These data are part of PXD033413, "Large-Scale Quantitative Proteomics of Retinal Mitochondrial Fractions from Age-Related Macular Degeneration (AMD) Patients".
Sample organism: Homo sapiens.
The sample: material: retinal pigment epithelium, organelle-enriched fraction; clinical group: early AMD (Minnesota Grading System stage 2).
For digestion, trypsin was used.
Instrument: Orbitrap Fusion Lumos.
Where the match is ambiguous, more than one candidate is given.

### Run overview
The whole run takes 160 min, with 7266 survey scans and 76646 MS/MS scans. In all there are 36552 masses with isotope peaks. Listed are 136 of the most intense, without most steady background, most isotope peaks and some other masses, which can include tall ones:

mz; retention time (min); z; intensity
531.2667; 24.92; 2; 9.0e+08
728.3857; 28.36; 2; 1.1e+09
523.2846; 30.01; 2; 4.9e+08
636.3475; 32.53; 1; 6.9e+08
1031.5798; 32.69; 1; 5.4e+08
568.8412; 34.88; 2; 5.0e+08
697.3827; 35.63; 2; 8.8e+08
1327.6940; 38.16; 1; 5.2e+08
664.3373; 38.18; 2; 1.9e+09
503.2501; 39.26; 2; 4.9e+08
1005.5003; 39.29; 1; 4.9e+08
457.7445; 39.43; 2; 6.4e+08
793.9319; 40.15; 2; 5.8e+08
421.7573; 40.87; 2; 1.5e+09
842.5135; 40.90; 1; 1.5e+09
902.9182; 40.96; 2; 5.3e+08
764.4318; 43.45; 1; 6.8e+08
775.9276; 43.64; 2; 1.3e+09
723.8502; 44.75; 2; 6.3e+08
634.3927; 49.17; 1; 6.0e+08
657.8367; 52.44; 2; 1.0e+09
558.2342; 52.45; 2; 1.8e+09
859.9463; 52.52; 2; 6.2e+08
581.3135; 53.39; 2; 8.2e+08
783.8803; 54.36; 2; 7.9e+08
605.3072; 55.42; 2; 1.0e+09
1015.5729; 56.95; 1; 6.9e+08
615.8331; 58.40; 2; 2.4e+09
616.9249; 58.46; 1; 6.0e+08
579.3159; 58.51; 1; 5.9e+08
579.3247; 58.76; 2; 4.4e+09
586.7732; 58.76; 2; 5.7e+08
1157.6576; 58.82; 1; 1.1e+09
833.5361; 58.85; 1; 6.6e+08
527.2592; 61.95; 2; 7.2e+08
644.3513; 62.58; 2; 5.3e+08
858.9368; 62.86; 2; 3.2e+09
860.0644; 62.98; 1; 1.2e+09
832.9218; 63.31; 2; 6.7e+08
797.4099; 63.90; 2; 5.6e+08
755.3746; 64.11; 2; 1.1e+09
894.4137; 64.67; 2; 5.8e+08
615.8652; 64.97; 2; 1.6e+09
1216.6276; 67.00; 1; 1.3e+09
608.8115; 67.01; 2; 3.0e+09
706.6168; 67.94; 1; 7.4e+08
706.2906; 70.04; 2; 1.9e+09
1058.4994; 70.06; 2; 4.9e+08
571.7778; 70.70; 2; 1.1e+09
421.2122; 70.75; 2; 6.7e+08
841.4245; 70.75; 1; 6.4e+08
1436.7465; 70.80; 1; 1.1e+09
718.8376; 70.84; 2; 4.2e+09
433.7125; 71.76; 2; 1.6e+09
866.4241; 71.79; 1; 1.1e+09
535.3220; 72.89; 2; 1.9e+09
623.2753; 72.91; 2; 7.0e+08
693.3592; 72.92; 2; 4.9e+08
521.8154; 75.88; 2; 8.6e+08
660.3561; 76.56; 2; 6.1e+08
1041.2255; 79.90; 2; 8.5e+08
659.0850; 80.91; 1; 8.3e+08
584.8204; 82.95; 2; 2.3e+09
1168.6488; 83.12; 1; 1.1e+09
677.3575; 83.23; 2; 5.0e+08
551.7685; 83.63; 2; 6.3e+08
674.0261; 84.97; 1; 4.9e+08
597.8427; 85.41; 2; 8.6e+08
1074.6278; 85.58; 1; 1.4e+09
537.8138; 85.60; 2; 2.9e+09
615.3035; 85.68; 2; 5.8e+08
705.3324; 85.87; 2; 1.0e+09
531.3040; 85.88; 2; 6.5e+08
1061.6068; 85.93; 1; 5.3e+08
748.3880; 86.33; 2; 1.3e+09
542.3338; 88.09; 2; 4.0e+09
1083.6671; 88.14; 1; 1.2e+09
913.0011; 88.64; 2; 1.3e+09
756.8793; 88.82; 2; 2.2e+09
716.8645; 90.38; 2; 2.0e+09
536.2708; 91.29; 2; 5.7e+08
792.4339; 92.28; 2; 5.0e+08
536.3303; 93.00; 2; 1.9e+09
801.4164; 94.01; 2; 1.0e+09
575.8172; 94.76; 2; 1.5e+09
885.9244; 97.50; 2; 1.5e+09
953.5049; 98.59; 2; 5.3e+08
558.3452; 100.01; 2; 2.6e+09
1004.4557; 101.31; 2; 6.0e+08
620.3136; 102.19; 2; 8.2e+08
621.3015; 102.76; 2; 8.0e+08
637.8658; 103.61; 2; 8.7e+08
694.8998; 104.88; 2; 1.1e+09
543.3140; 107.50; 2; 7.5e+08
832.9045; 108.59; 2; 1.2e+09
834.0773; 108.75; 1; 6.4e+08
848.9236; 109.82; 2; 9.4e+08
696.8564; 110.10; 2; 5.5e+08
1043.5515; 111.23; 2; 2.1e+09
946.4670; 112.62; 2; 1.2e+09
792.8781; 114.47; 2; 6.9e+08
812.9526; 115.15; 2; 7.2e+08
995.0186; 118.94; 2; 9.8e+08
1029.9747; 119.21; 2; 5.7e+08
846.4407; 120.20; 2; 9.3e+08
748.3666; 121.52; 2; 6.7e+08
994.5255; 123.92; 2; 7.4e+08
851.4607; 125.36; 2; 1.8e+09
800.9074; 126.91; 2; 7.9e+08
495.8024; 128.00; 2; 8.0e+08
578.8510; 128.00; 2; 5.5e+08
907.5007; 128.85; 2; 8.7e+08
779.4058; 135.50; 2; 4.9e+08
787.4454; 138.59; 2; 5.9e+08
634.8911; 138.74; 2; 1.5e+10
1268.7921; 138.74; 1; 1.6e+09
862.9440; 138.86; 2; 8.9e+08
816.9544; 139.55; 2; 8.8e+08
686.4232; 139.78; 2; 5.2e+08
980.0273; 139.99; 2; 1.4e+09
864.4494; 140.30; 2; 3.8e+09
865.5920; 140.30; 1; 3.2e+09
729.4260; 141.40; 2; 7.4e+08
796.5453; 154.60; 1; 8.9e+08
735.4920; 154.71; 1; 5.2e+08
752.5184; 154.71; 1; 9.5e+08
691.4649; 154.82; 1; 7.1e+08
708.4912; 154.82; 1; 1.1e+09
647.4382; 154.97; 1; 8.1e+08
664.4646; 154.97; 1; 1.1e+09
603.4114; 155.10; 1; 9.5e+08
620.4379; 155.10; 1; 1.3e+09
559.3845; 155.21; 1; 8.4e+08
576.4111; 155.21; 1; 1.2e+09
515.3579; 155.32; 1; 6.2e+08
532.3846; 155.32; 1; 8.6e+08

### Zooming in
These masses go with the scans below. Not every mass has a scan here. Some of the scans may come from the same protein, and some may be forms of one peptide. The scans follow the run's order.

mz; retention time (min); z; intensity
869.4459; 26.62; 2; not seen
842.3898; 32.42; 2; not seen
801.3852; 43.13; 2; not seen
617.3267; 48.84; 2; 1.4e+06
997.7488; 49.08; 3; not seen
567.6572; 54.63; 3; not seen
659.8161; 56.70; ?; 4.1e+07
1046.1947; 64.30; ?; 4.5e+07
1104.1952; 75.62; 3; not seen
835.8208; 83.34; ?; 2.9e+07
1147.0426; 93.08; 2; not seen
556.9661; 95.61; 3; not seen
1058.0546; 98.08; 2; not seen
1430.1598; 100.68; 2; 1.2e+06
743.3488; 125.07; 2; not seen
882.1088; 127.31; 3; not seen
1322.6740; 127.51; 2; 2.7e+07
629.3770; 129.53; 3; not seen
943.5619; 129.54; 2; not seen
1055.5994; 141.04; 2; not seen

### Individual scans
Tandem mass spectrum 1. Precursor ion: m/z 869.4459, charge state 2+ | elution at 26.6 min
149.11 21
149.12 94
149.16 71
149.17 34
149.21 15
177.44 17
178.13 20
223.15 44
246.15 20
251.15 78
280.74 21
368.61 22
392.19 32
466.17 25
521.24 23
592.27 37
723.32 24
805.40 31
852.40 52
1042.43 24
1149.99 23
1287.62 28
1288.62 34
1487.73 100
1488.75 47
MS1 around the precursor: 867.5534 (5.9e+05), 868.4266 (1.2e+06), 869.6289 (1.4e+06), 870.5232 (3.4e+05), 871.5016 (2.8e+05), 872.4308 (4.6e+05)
Identified fragments: 223.15 (a2), 246.15 (y2), 251.15 (b2), 1287.62 (y12), 1288.62 (y12 M+1), 1487.73 (y14)
Plausible peptides:
#1 HLSIAQEQGDKVGEAR: 60%
#2 anything else: 40%
From: G-protein-signaling modulator 1 (GPSM1, Q86YR5), if the peptide is right

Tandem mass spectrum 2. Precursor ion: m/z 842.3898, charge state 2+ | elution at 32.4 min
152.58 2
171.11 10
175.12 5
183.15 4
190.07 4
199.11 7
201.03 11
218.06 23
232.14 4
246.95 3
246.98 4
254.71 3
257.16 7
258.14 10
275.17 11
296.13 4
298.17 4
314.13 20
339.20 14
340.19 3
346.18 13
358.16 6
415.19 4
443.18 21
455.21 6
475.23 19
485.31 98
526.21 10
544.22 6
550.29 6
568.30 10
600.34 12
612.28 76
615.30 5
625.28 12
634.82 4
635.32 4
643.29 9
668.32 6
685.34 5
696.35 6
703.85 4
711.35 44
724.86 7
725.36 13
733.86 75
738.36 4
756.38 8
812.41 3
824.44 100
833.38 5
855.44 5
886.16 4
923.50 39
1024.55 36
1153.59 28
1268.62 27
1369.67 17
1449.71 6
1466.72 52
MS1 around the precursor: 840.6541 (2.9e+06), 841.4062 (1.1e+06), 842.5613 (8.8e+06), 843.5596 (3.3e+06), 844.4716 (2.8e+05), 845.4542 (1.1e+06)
Identified fragments: 171.11 (internal PT-28), 175.12 (y1), 190.07 (a2), 199.11 (internal PT), 218.06 (b2), 232.14 (y2), 296.13 (internal PTD-18), 314.13 (internal PTD), 346.18 (y3), 443.18 (internal PTDE), 475.23 (y4), 544.22 (internal PTDET), 568.30 (y10-18(2+)), 612.28 (y5), 634.82 (y11(2+)), 635.32 (y11(2+) M+1), 643.29 (internal PTDETV), 685.34 (y12(2+)), 711.35 (y6), 724.86 (y13-18(2+)), 725.36 (y13-17(2+)), 733.86 (y13(2+)), 824.44 (y7), 833.38 (prec-18(2+)), 923.50 (y8), 1024.55 (y9), 1153.59 (y10), 1268.62 (y11), 1369.67 (y12), 1449.71 (y13-17), 1466.72 (y13)
Plausible peptides:
#1 GC[Carbamidomethyl]PTDETVLVHENGR: 99%
From: Beta-tectorin (TECTB, Q96PL2)

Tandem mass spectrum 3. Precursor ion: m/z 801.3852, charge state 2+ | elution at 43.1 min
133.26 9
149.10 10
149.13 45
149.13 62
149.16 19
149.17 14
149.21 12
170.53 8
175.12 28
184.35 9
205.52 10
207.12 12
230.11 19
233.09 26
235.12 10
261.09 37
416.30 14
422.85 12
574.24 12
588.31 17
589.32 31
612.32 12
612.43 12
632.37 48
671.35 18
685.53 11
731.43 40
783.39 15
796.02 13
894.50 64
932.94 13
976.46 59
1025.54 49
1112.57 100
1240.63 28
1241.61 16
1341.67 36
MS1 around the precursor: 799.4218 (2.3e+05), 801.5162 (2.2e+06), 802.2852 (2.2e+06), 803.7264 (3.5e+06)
Identified fragments: 175.12 (y1), 230.11 (internal TQ), 233.09 (a2), 261.09 (b2), 416.30 (y3), 632.37 (y5), 671.35 (y11(2+)), 731.43 (y6), 894.50 (y7), 1025.54 (y8), 1112.57 (y9), 1240.63 (y10), 1341.67 (y11)
Plausible peptides:
#1 METQSMYVSELKR: 99%
From: TNF receptor-associated factor 6 (TRAF6, Q9Y4K3)

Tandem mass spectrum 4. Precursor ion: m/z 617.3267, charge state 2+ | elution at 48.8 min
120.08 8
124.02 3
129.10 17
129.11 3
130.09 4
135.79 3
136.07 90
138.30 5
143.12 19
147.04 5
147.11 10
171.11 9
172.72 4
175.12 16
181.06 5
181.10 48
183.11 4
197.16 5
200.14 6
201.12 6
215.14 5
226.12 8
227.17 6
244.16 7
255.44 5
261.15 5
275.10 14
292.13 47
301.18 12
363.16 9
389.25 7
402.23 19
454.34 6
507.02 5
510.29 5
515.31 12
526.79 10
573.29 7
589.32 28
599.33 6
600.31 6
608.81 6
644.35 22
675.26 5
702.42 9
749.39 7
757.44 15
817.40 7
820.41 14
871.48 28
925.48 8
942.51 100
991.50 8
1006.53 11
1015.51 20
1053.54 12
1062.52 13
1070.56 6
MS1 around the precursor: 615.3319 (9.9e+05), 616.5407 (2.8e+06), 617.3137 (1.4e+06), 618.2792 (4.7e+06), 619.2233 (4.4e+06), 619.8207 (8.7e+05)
Identified fragments: 129.10 (y1-18), 130.09 (y1-17), 136.07 (Imm-Y), 147.11 (y1), 215.14 (internal IT), 244.16 (y2), 275.10 (b2-17), 292.13 (b2), 301.18 (y3), 363.16 (b3), 402.23 (y4), 515.31 (y5), 526.79 (y10-18(2+)), 608.81 (prec-17(2+)), 644.35 (y6), 757.44 (y7), 871.48 (y8), 942.51 (y9), 1053.54 (y10-17)
Plausible peptides:
#1 YQANLEITGPK: 99%
From: Tetratricopeptide repeat protein 17 (TTC17, Q96AE7)

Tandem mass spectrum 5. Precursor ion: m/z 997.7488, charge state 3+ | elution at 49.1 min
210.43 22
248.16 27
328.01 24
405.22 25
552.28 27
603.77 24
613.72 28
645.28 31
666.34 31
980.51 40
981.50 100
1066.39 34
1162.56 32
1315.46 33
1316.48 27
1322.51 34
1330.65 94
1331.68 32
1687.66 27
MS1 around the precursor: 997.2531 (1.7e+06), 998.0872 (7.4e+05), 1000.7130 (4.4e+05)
Identified fragments: 248.16 (y2), 613.72 (b10-18(2+)), 981.50 (y9-18), 1066.39 (b9-18), 1162.56 (y10), 1315.46 (b11), 1330.65 (y12)
Plausible peptides:
#1 C[Carbamidomethyl]SGFHSC[Carbamidomethyl]FTC[Carbamidomethyl]AC[Carbamidomethyl]GQPAYAHDTVVETK via the M+1 peak: 60%
#2 anything else: 40%
From: Protein FAM221A (FAM221A, A4D161), if the peptide is right

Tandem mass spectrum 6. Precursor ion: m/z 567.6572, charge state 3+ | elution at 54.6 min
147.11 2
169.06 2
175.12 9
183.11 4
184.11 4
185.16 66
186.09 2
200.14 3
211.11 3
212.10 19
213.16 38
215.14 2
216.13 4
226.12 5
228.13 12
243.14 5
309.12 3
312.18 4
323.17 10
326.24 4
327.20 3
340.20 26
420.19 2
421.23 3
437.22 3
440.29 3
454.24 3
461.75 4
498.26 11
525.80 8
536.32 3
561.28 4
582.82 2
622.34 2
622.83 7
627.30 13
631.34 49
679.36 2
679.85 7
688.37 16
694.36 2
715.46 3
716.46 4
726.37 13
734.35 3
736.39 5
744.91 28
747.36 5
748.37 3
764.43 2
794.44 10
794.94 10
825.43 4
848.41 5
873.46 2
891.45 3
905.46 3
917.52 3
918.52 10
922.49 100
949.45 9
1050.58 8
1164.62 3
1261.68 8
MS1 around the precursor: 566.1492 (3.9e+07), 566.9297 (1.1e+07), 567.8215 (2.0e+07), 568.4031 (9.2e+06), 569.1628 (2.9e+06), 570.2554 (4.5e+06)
Identified fragments: 175.12 (y1), 184.11 (internal NP-28), 185.16 (a2), 200.14 (internal LN-28), 212.10 (internal NP), 213.16 (b2), 228.13 (internal LN), 243.14 (internal NK), 312.18 (y2), 326.24 (b3), 327.20 (internal VLN), 340.20 (internal PNK), 440.29 (b4), 454.24 (internal NPNK), 461.75 (y7(2+)), 498.26 (y3), 525.80 (y8(2+)), 536.32 (internal PNKPV), 582.82 (y9(2+)), 622.34 (y10-18(2+)), 622.83 (y10-17(2+)), 627.30 (y4), 631.34 (y10(2+)), 679.36 (y11-18(2+)), 679.85 (y11-17(2+)), 688.37 (y11(2+)), 726.37 (y5), 736.39 (y12-17(2+)), 744.91 (y12(2+)), 748.37 (internal PVVEWH), 794.44 (y13(2+)), 794.94 (y13(2+) M+1), 825.43 (y6), 905.46 (y7-17), 922.49 (y7), 1050.58 (y8), 1164.62 (y9), 1261.68 (y10)
Plausible peptides:
#1 IVLNPNKPVVEWHR: 99%
From: ADP-dependent glucokinase (ADPGK, Q9BRR6)

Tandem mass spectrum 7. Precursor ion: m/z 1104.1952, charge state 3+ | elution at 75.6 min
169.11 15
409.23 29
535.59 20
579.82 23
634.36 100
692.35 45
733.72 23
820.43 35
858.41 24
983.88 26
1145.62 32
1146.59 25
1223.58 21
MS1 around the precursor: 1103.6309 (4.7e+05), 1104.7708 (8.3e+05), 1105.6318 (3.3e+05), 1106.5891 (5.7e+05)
Identified fragments: 409.23 (y3), 692.35 (y6), 820.43 (y7), 1145.62 (y10)
Plausible peptides:
#1 LRDLLDIANGHMMDGPGENDPDLKPADHPR via the M+1 peak: 60%
#2 anything else: 40%
From: Protein C-mannosyl-transferase DPY19L3 (DPY19L3, Q6ZPD9), if the peptide is right

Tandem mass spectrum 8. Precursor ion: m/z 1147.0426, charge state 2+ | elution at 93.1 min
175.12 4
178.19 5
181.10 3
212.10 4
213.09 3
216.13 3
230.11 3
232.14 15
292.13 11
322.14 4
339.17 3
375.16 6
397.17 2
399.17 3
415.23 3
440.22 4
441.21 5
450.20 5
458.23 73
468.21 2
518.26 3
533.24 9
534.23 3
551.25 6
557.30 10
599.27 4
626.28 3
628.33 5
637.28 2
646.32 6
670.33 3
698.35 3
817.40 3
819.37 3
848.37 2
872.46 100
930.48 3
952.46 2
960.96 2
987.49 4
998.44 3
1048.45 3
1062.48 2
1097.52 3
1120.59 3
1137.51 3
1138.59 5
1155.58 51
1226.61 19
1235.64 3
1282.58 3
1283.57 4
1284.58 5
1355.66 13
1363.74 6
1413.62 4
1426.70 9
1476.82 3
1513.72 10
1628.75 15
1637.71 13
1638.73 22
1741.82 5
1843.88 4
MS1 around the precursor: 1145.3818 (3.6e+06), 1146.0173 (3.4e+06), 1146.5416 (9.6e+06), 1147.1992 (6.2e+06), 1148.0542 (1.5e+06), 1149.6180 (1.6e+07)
Identified fragments: none made
Plausible peptides: unidentified
Seems to contain ions of: SAYQTIDSAEAPADPFAVPEGR, 2+, precursor 1146.54. Ions: 175.12 (y1), 232.14 (y2), 322.14 (b3), 450.20 (b4), 458.23 (y4), 551.25 (b5), 557.30 (y5), 872.46 (y8), 987.49 (y9), 1155.58 (y11), 1226.61 (y12), 1355.66 (y13), 1426.70 (y14), 1628.75 (y16)

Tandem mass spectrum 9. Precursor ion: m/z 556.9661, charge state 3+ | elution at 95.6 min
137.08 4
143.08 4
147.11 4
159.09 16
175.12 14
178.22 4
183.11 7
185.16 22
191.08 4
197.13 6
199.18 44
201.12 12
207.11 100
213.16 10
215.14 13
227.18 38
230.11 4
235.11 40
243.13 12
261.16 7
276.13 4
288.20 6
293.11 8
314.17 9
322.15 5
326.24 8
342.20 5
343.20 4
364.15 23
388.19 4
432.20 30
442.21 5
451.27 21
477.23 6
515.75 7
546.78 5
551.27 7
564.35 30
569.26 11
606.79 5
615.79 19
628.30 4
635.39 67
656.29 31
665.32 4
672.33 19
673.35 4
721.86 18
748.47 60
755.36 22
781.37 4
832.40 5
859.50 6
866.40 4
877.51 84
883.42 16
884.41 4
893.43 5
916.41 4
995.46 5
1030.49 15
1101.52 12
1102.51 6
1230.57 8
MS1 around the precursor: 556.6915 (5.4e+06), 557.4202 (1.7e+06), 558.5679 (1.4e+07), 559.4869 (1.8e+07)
Identified fragments: 175.12 (y1), 199.18 (a2), 227.18 (b2), 314.17 (internal LEA), 326.24 (b3), 342.20 (internal VLE), 432.20 (y3), 442.21 (y7(2+)), 515.75 (y8(2+)), 551.27 (y9(2+)), 569.26 (y4), 606.79 (y10-18(2+)), 615.79 (y10(2+)), 656.29 (y5), 672.33 (y11(2+)), 721.86 (y12(2+)), 755.36 (y6), 866.40 (y7-17), 883.42 (y7), 1030.49 (y8), 1101.52 (y9), 1230.57 (y10)
Plausible peptides:
#1 LLVLEAFQVSHPC[Carbamidomethyl]R: 99%
From: Maleylacetoacetate isomerase (GSTZ1, O43708)
Another precursor seems to contribute: AYELALYLR, 2+, precursor 556.31. Ions: 235.11 (b2), 288.20 (y2), 364.15 (b3), 451.27 (y3), 477.23 (b4), 564.35 (y4), 635.39 (y5), 748.47 (y6), 877.51 (y7)

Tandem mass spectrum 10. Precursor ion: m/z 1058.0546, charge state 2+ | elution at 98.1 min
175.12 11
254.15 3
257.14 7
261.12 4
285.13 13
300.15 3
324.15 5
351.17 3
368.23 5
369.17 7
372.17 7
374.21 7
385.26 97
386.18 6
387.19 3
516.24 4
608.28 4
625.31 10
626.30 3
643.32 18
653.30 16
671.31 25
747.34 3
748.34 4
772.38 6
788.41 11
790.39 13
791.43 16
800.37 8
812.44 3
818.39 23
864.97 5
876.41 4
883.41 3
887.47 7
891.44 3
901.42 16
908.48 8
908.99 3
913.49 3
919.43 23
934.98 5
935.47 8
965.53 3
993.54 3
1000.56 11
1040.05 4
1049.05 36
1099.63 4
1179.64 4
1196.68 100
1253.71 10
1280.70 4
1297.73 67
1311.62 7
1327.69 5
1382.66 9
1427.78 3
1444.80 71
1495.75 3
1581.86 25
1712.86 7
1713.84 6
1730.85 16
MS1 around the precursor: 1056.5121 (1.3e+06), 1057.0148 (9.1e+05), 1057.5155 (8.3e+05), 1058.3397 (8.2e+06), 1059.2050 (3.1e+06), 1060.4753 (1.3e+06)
Identified fragments: 175.12 (y1), 257.14 (internal FH-28), 285.13 (internal FH), 300.15 (b3), 368.23 (y3-17), 369.17 (b4-18), 372.17 (internal SFH), 385.26 (y3), 386.18 (internal HFT), 387.19 (b4), 516.24 (b5-18), 643.32 (a6), 653.30 (b6-18), 671.31 (b6), 788.41 (y6), 790.39 (a7), 791.43 (y13(2+)), 800.37 (b7-18), 818.39 (b7), 864.97 (y14(2+)), 887.47 (y7), 891.44 (a8), 901.42 (b8-18), 908.48 (y15(2+)), 919.43 (b8), 993.54 (y17(2+)), 1000.56 (y8), 1049.05 (prec-18(2+)), 1099.63 (y9), 1196.68 (y10), 1280.70 (y11-17), 1297.73 (y11), 1327.69 (b12), 1427.78 (y12-17), 1444.80 (y12), 1581.86 (y13), 1712.86 (b15-18), 1713.84 (b15-17), 1730.85 (b15)
Plausible peptides:
#1 EGISFHFTPVLVC[Carbamidomethyl]KDPIR: 99%
From: ADP-dependent glucokinase (ADPGK, Q9BRR6)

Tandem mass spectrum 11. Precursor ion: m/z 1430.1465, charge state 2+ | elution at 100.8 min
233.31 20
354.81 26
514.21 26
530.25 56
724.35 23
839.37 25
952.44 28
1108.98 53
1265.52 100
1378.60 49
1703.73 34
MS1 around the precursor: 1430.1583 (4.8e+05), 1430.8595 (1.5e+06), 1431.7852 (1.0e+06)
Identified fragments: 514.21 (internal PQQC[Carbamidomethyl]), 530.25 (b5), 724.35 (internal PQQC[Carbamidomethyl]PI), 1108.98 (y18(2+)), 1265.52 (y10), 1378.60 (y11), 1703.73 (y14)
Plausible peptides:
#1 TDLEAIPQQC[Carbamidomethyl]PIDLPC[Carbamidomethyl]QVTGC[Carbamidomethyl]QC[Carbamidomethyl]R: 60%
#2 anything else: 40%
From: Protein FAM221A (FAM221A, A4D161), if the peptide is right

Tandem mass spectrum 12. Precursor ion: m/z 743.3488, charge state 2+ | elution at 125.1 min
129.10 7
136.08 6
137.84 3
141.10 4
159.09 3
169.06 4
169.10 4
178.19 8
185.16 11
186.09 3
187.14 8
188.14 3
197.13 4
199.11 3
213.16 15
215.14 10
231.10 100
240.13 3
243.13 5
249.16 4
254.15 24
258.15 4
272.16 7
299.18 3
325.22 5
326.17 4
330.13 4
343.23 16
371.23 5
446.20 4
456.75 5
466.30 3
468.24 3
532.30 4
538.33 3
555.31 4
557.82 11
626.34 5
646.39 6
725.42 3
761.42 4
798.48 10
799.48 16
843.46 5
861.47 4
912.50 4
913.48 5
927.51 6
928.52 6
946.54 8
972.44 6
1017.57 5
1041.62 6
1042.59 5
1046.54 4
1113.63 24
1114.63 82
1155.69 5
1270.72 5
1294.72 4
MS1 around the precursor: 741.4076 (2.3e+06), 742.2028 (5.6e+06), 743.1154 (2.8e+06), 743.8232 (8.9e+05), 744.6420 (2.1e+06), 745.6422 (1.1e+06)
Identified fragments: none made
Plausible peptides: not identified

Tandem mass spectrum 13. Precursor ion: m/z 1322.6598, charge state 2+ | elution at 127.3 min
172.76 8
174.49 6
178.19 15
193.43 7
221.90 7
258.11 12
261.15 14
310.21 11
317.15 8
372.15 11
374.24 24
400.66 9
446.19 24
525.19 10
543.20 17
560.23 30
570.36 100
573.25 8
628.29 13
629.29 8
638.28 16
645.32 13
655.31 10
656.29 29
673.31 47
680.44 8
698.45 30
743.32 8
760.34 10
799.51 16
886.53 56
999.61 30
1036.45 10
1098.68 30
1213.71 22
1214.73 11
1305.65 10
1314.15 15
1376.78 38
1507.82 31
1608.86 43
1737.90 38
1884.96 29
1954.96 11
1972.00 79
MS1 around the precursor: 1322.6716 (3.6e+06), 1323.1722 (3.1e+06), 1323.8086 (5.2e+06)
Identified fragments: 258.11 (internal QE), 261.15 (y2), 310.21 (internal PVL), 317.15 (b3), 374.24 (y3), 446.19 (b4), 543.20 (b5-17), 560.23 (b5), 570.36 (y5), 645.32 (a6), 655.31 (b6-18), 656.29 (b6-17), 673.31 (b6), 698.45 (y6), 743.32 (b7-17), 760.34 (b7), 799.51 (y7), 886.53 (y8), 999.61 (y9), 1036.45 (b9), 1098.68 (y10), 1213.71 (y11), 1314.15 (prec-17(2+)), 1376.78 (y12), 1507.82 (y13), 1608.86 (y14), 1737.90 (y15), 1884.96 (y16), 1954.96 (y17-17), 1972.00 (y17)
Plausible peptides:
#1 TSQENISFETMYDVLSTKPVLNK: 99%
From: Acid ceramidase (ASAH1, Q13510)

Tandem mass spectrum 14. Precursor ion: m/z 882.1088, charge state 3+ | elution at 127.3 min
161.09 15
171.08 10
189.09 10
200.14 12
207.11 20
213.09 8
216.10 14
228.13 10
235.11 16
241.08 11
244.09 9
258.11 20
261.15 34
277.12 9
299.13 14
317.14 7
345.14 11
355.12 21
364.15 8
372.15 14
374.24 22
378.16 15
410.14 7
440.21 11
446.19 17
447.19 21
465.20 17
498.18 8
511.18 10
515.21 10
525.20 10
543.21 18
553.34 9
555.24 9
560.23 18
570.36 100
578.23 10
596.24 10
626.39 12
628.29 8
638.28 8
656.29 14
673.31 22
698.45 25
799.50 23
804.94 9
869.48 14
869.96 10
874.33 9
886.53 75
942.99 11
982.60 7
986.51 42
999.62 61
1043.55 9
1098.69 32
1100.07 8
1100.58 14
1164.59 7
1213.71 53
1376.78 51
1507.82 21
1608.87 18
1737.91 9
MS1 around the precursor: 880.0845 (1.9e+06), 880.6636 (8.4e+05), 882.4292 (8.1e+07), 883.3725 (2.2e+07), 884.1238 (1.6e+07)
The same neutral mass as scan 13, in a different charge state and at about the same time. The peaks in common include scan 13's y8, y9, y10, y11, y12, y13, y14 and y15.
Identified fragments: 161.09 (a2), 171.08 (b2-18), 189.09 (b2), 200.14 (internal NI-28), 207.11 (internal SF-28), 216.10 (internal SQ), 228.13 (internal NI), 235.11 (internal SF), 244.09 (internal EN), 258.11 (internal QE), 261.15 (y2), 277.12 (internal FE), 299.13 (b3-18), 317.14 (b3), 345.14 (internal SQE), 364.15 (internal SFE), 372.15 (internal QEN), 374.24 (y3), 378.16 (internal FET), 410.14 (internal MYD), 446.19 (b4), 465.20 (internal SFET), 511.18 (internal TMYD), 543.21 (b5-17), 553.34 (y5-17), 560.23 (b5), 570.36 (y5), 656.29 (b6-17), 673.31 (b6), 698.45 (y6), 799.50 (y7), 804.94 (y14(2+)), 886.53 (y8), 942.99 (y16(2+)), 982.60 (y9-17), 986.51 (y17(2+)), 999.62 (y9), 1098.69 (y10), 1100.07 (y19(2+)), 1100.58 (y19(2+) M+1), 1164.59 (y20(2+)), 1213.71 (y11), 1376.78 (y12), 1507.82 (y13), 1608.87 (y14), 1737.91 (y15)
Plausible peptides:
#1 TSQENISFETMYDVLSTKPVLNK: 99%
From: Acid ceramidase (ASAH1, Q13510)

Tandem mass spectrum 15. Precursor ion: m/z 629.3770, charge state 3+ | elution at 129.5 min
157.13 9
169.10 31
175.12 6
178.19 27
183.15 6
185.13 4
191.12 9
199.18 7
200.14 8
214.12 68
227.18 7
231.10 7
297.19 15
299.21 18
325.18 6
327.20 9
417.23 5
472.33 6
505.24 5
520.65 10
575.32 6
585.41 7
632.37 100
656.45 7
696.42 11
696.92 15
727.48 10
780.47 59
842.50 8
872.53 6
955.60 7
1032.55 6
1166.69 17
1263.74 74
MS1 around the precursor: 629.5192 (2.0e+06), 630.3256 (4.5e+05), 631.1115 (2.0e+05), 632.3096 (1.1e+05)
Identified fragments: 157.13 (internal AL-28), 169.10 (internal PA), 175.12 (y1), 185.13 (internal AL), 199.18 (internal LL-28), 200.14 (internal AK), 214.12 (b3), 227.18 (internal LL), 297.19 (internal PAK), 299.21 (a4), 325.18 (internal PNL), 327.20 (b4), 472.33 (y4), 575.32 (y11-17(2+)), 585.41 (y5), 632.37 (y12(2+)), 656.45 (y6), 696.42 (y13(2+)), 696.92 (y13(2+) M+1), 727.48 (y7), 780.47 (y15(2+)), 842.50 (y8), 872.53 (y17(2+)), 955.60 (y9), 1166.69 (y11), 1263.74 (y12)
Plausible peptides:
#1 AAALPAKPPNLDAALALLR: 99%
From: Protein FAM89A (FAM89A, Q96GI7)

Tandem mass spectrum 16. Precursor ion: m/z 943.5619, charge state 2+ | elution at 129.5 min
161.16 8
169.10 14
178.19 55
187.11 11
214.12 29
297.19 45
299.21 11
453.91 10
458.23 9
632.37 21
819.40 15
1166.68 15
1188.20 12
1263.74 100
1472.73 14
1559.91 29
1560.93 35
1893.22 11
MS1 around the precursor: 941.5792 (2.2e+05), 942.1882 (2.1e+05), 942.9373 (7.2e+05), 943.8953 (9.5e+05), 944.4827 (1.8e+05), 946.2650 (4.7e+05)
Same neutral mass as scan 15, at another charge and at about the same time. Shared peaks include scan 15's b3, y11, y12 and y12(2+).
Identified fragments: 169.10 (internal PA), 214.12 (b3), 297.19 (internal PAK), 632.37 (y12(2+)), 1166.68 (y11), 1263.74 (y12), 1559.91 (y15), 1560.93 (y15 M+1)
Plausible peptides:
#1 AAALPAKPPNLDAALALLR: 60%
#2 anything else: 40%
From: Protein FAM89A (FAM89A, Q96GI7), if the peptide is right

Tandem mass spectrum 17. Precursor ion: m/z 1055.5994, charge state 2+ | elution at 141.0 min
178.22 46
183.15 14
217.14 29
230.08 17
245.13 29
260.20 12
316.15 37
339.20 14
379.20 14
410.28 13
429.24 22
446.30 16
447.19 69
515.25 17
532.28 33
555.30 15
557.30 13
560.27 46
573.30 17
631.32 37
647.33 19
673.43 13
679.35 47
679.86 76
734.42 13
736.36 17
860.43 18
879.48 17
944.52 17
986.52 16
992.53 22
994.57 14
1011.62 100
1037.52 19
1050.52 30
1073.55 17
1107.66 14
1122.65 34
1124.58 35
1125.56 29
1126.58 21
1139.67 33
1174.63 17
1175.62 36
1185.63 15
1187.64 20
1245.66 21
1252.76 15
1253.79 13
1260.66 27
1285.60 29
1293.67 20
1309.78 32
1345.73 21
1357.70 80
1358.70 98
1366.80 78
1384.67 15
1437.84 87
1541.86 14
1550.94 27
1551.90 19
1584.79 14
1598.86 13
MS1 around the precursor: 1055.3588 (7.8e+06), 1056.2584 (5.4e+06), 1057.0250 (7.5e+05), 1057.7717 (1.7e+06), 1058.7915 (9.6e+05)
Identified fragments: 217.14 (a2), 245.13 (b2), 260.20 (y2), 316.15 (internal ISD), 339.20 (internal IQP), 429.24 (internal ISDL), 446.30 (y4), 447.19 (b4), 532.28 (a5), 560.27 (b5), 673.43 (y6), 1011.62 (y9), 1122.65 (y10-17), 1139.67 (y10), 1252.76 (y11), 1309.78 (y12), 1366.80 (y13), 1437.84 (y14)
Plausible peptides:
#1 MISDLIAGGIQPLQNLSVLK: 99%
From: Maleylacetoacetate isomerase (GSTZ1, O43708)

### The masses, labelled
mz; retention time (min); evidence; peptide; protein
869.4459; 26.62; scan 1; HLSIAQEQGDKVGEAR (uncertain); GPSM1, if the peptide is right
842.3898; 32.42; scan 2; GC[Carbamidomethyl]PTDETVLVHENGR; TECTB
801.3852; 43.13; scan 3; METQSMYVSELKR; TRAF6
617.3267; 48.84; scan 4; YQANLEITGPK; TTC17
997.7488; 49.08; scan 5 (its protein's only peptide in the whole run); C[Carbamidomethyl]SGFHSC[Carbamidomethyl]FTC[Carbamidomethyl]AC[Carbamidomethyl]GQPAYAHDTVVETK via the M+1 peak (uncertain); FAM221A, if the peptide is right (rests on one peptide)
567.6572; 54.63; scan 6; IVLNPNKPVVEWHR; ADPGK
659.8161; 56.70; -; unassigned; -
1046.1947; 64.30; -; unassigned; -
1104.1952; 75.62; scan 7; LRDLLDIANGHMMDGPGENDPDLKPADHPR via the M+1 peak (uncertain); DPY19L3, if the peptide is right
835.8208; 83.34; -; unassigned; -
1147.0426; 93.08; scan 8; unassigned; -
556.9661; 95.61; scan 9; LLVLEAFQVSHPC[Carbamidomethyl]R; GSTZ1
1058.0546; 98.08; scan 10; EGISFHFTPVLVC[Carbamidomethyl]KDPIR; ADPGK
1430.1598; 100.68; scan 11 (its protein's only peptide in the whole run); TDLEAIPQQC[Carbamidomethyl]PIDLPC[Carbamidomethyl]QVTGC[Carbamidomethyl]QC[Carbamidomethyl]R (uncertain); FAM221A, if the peptide is right (rests on one peptide)
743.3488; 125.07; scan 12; unassigned; -
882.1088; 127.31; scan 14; TSQENISFETMYDVLSTKPVLNK; ASAH1
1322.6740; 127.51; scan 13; TSQENISFETMYDVLSTKPVLNK; ASAH1
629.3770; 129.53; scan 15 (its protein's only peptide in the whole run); AAALPAKPPNLDAALALLR; FAM89A (rests on one peptide)
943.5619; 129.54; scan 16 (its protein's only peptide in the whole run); AAALPAKPPNLDAALALLR (uncertain); FAM89A, if the peptide is right (rests on one peptide)
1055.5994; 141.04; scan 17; MISDLIAGGIQPLQNLSVLK; GSTZ1

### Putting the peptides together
- Scans 6 and 10: 2 peptides of ADP-dependent glucokinase (ADPGK, Q9BRR6). These scans cover residues 444-475 of its 497 residues.
- Scans 9 and 17: 2 peptides of Maleylacetoacetate isomerase (GSTZ1, O43708). These scans cover residues 101-120 and 193-206 of its 216 residues.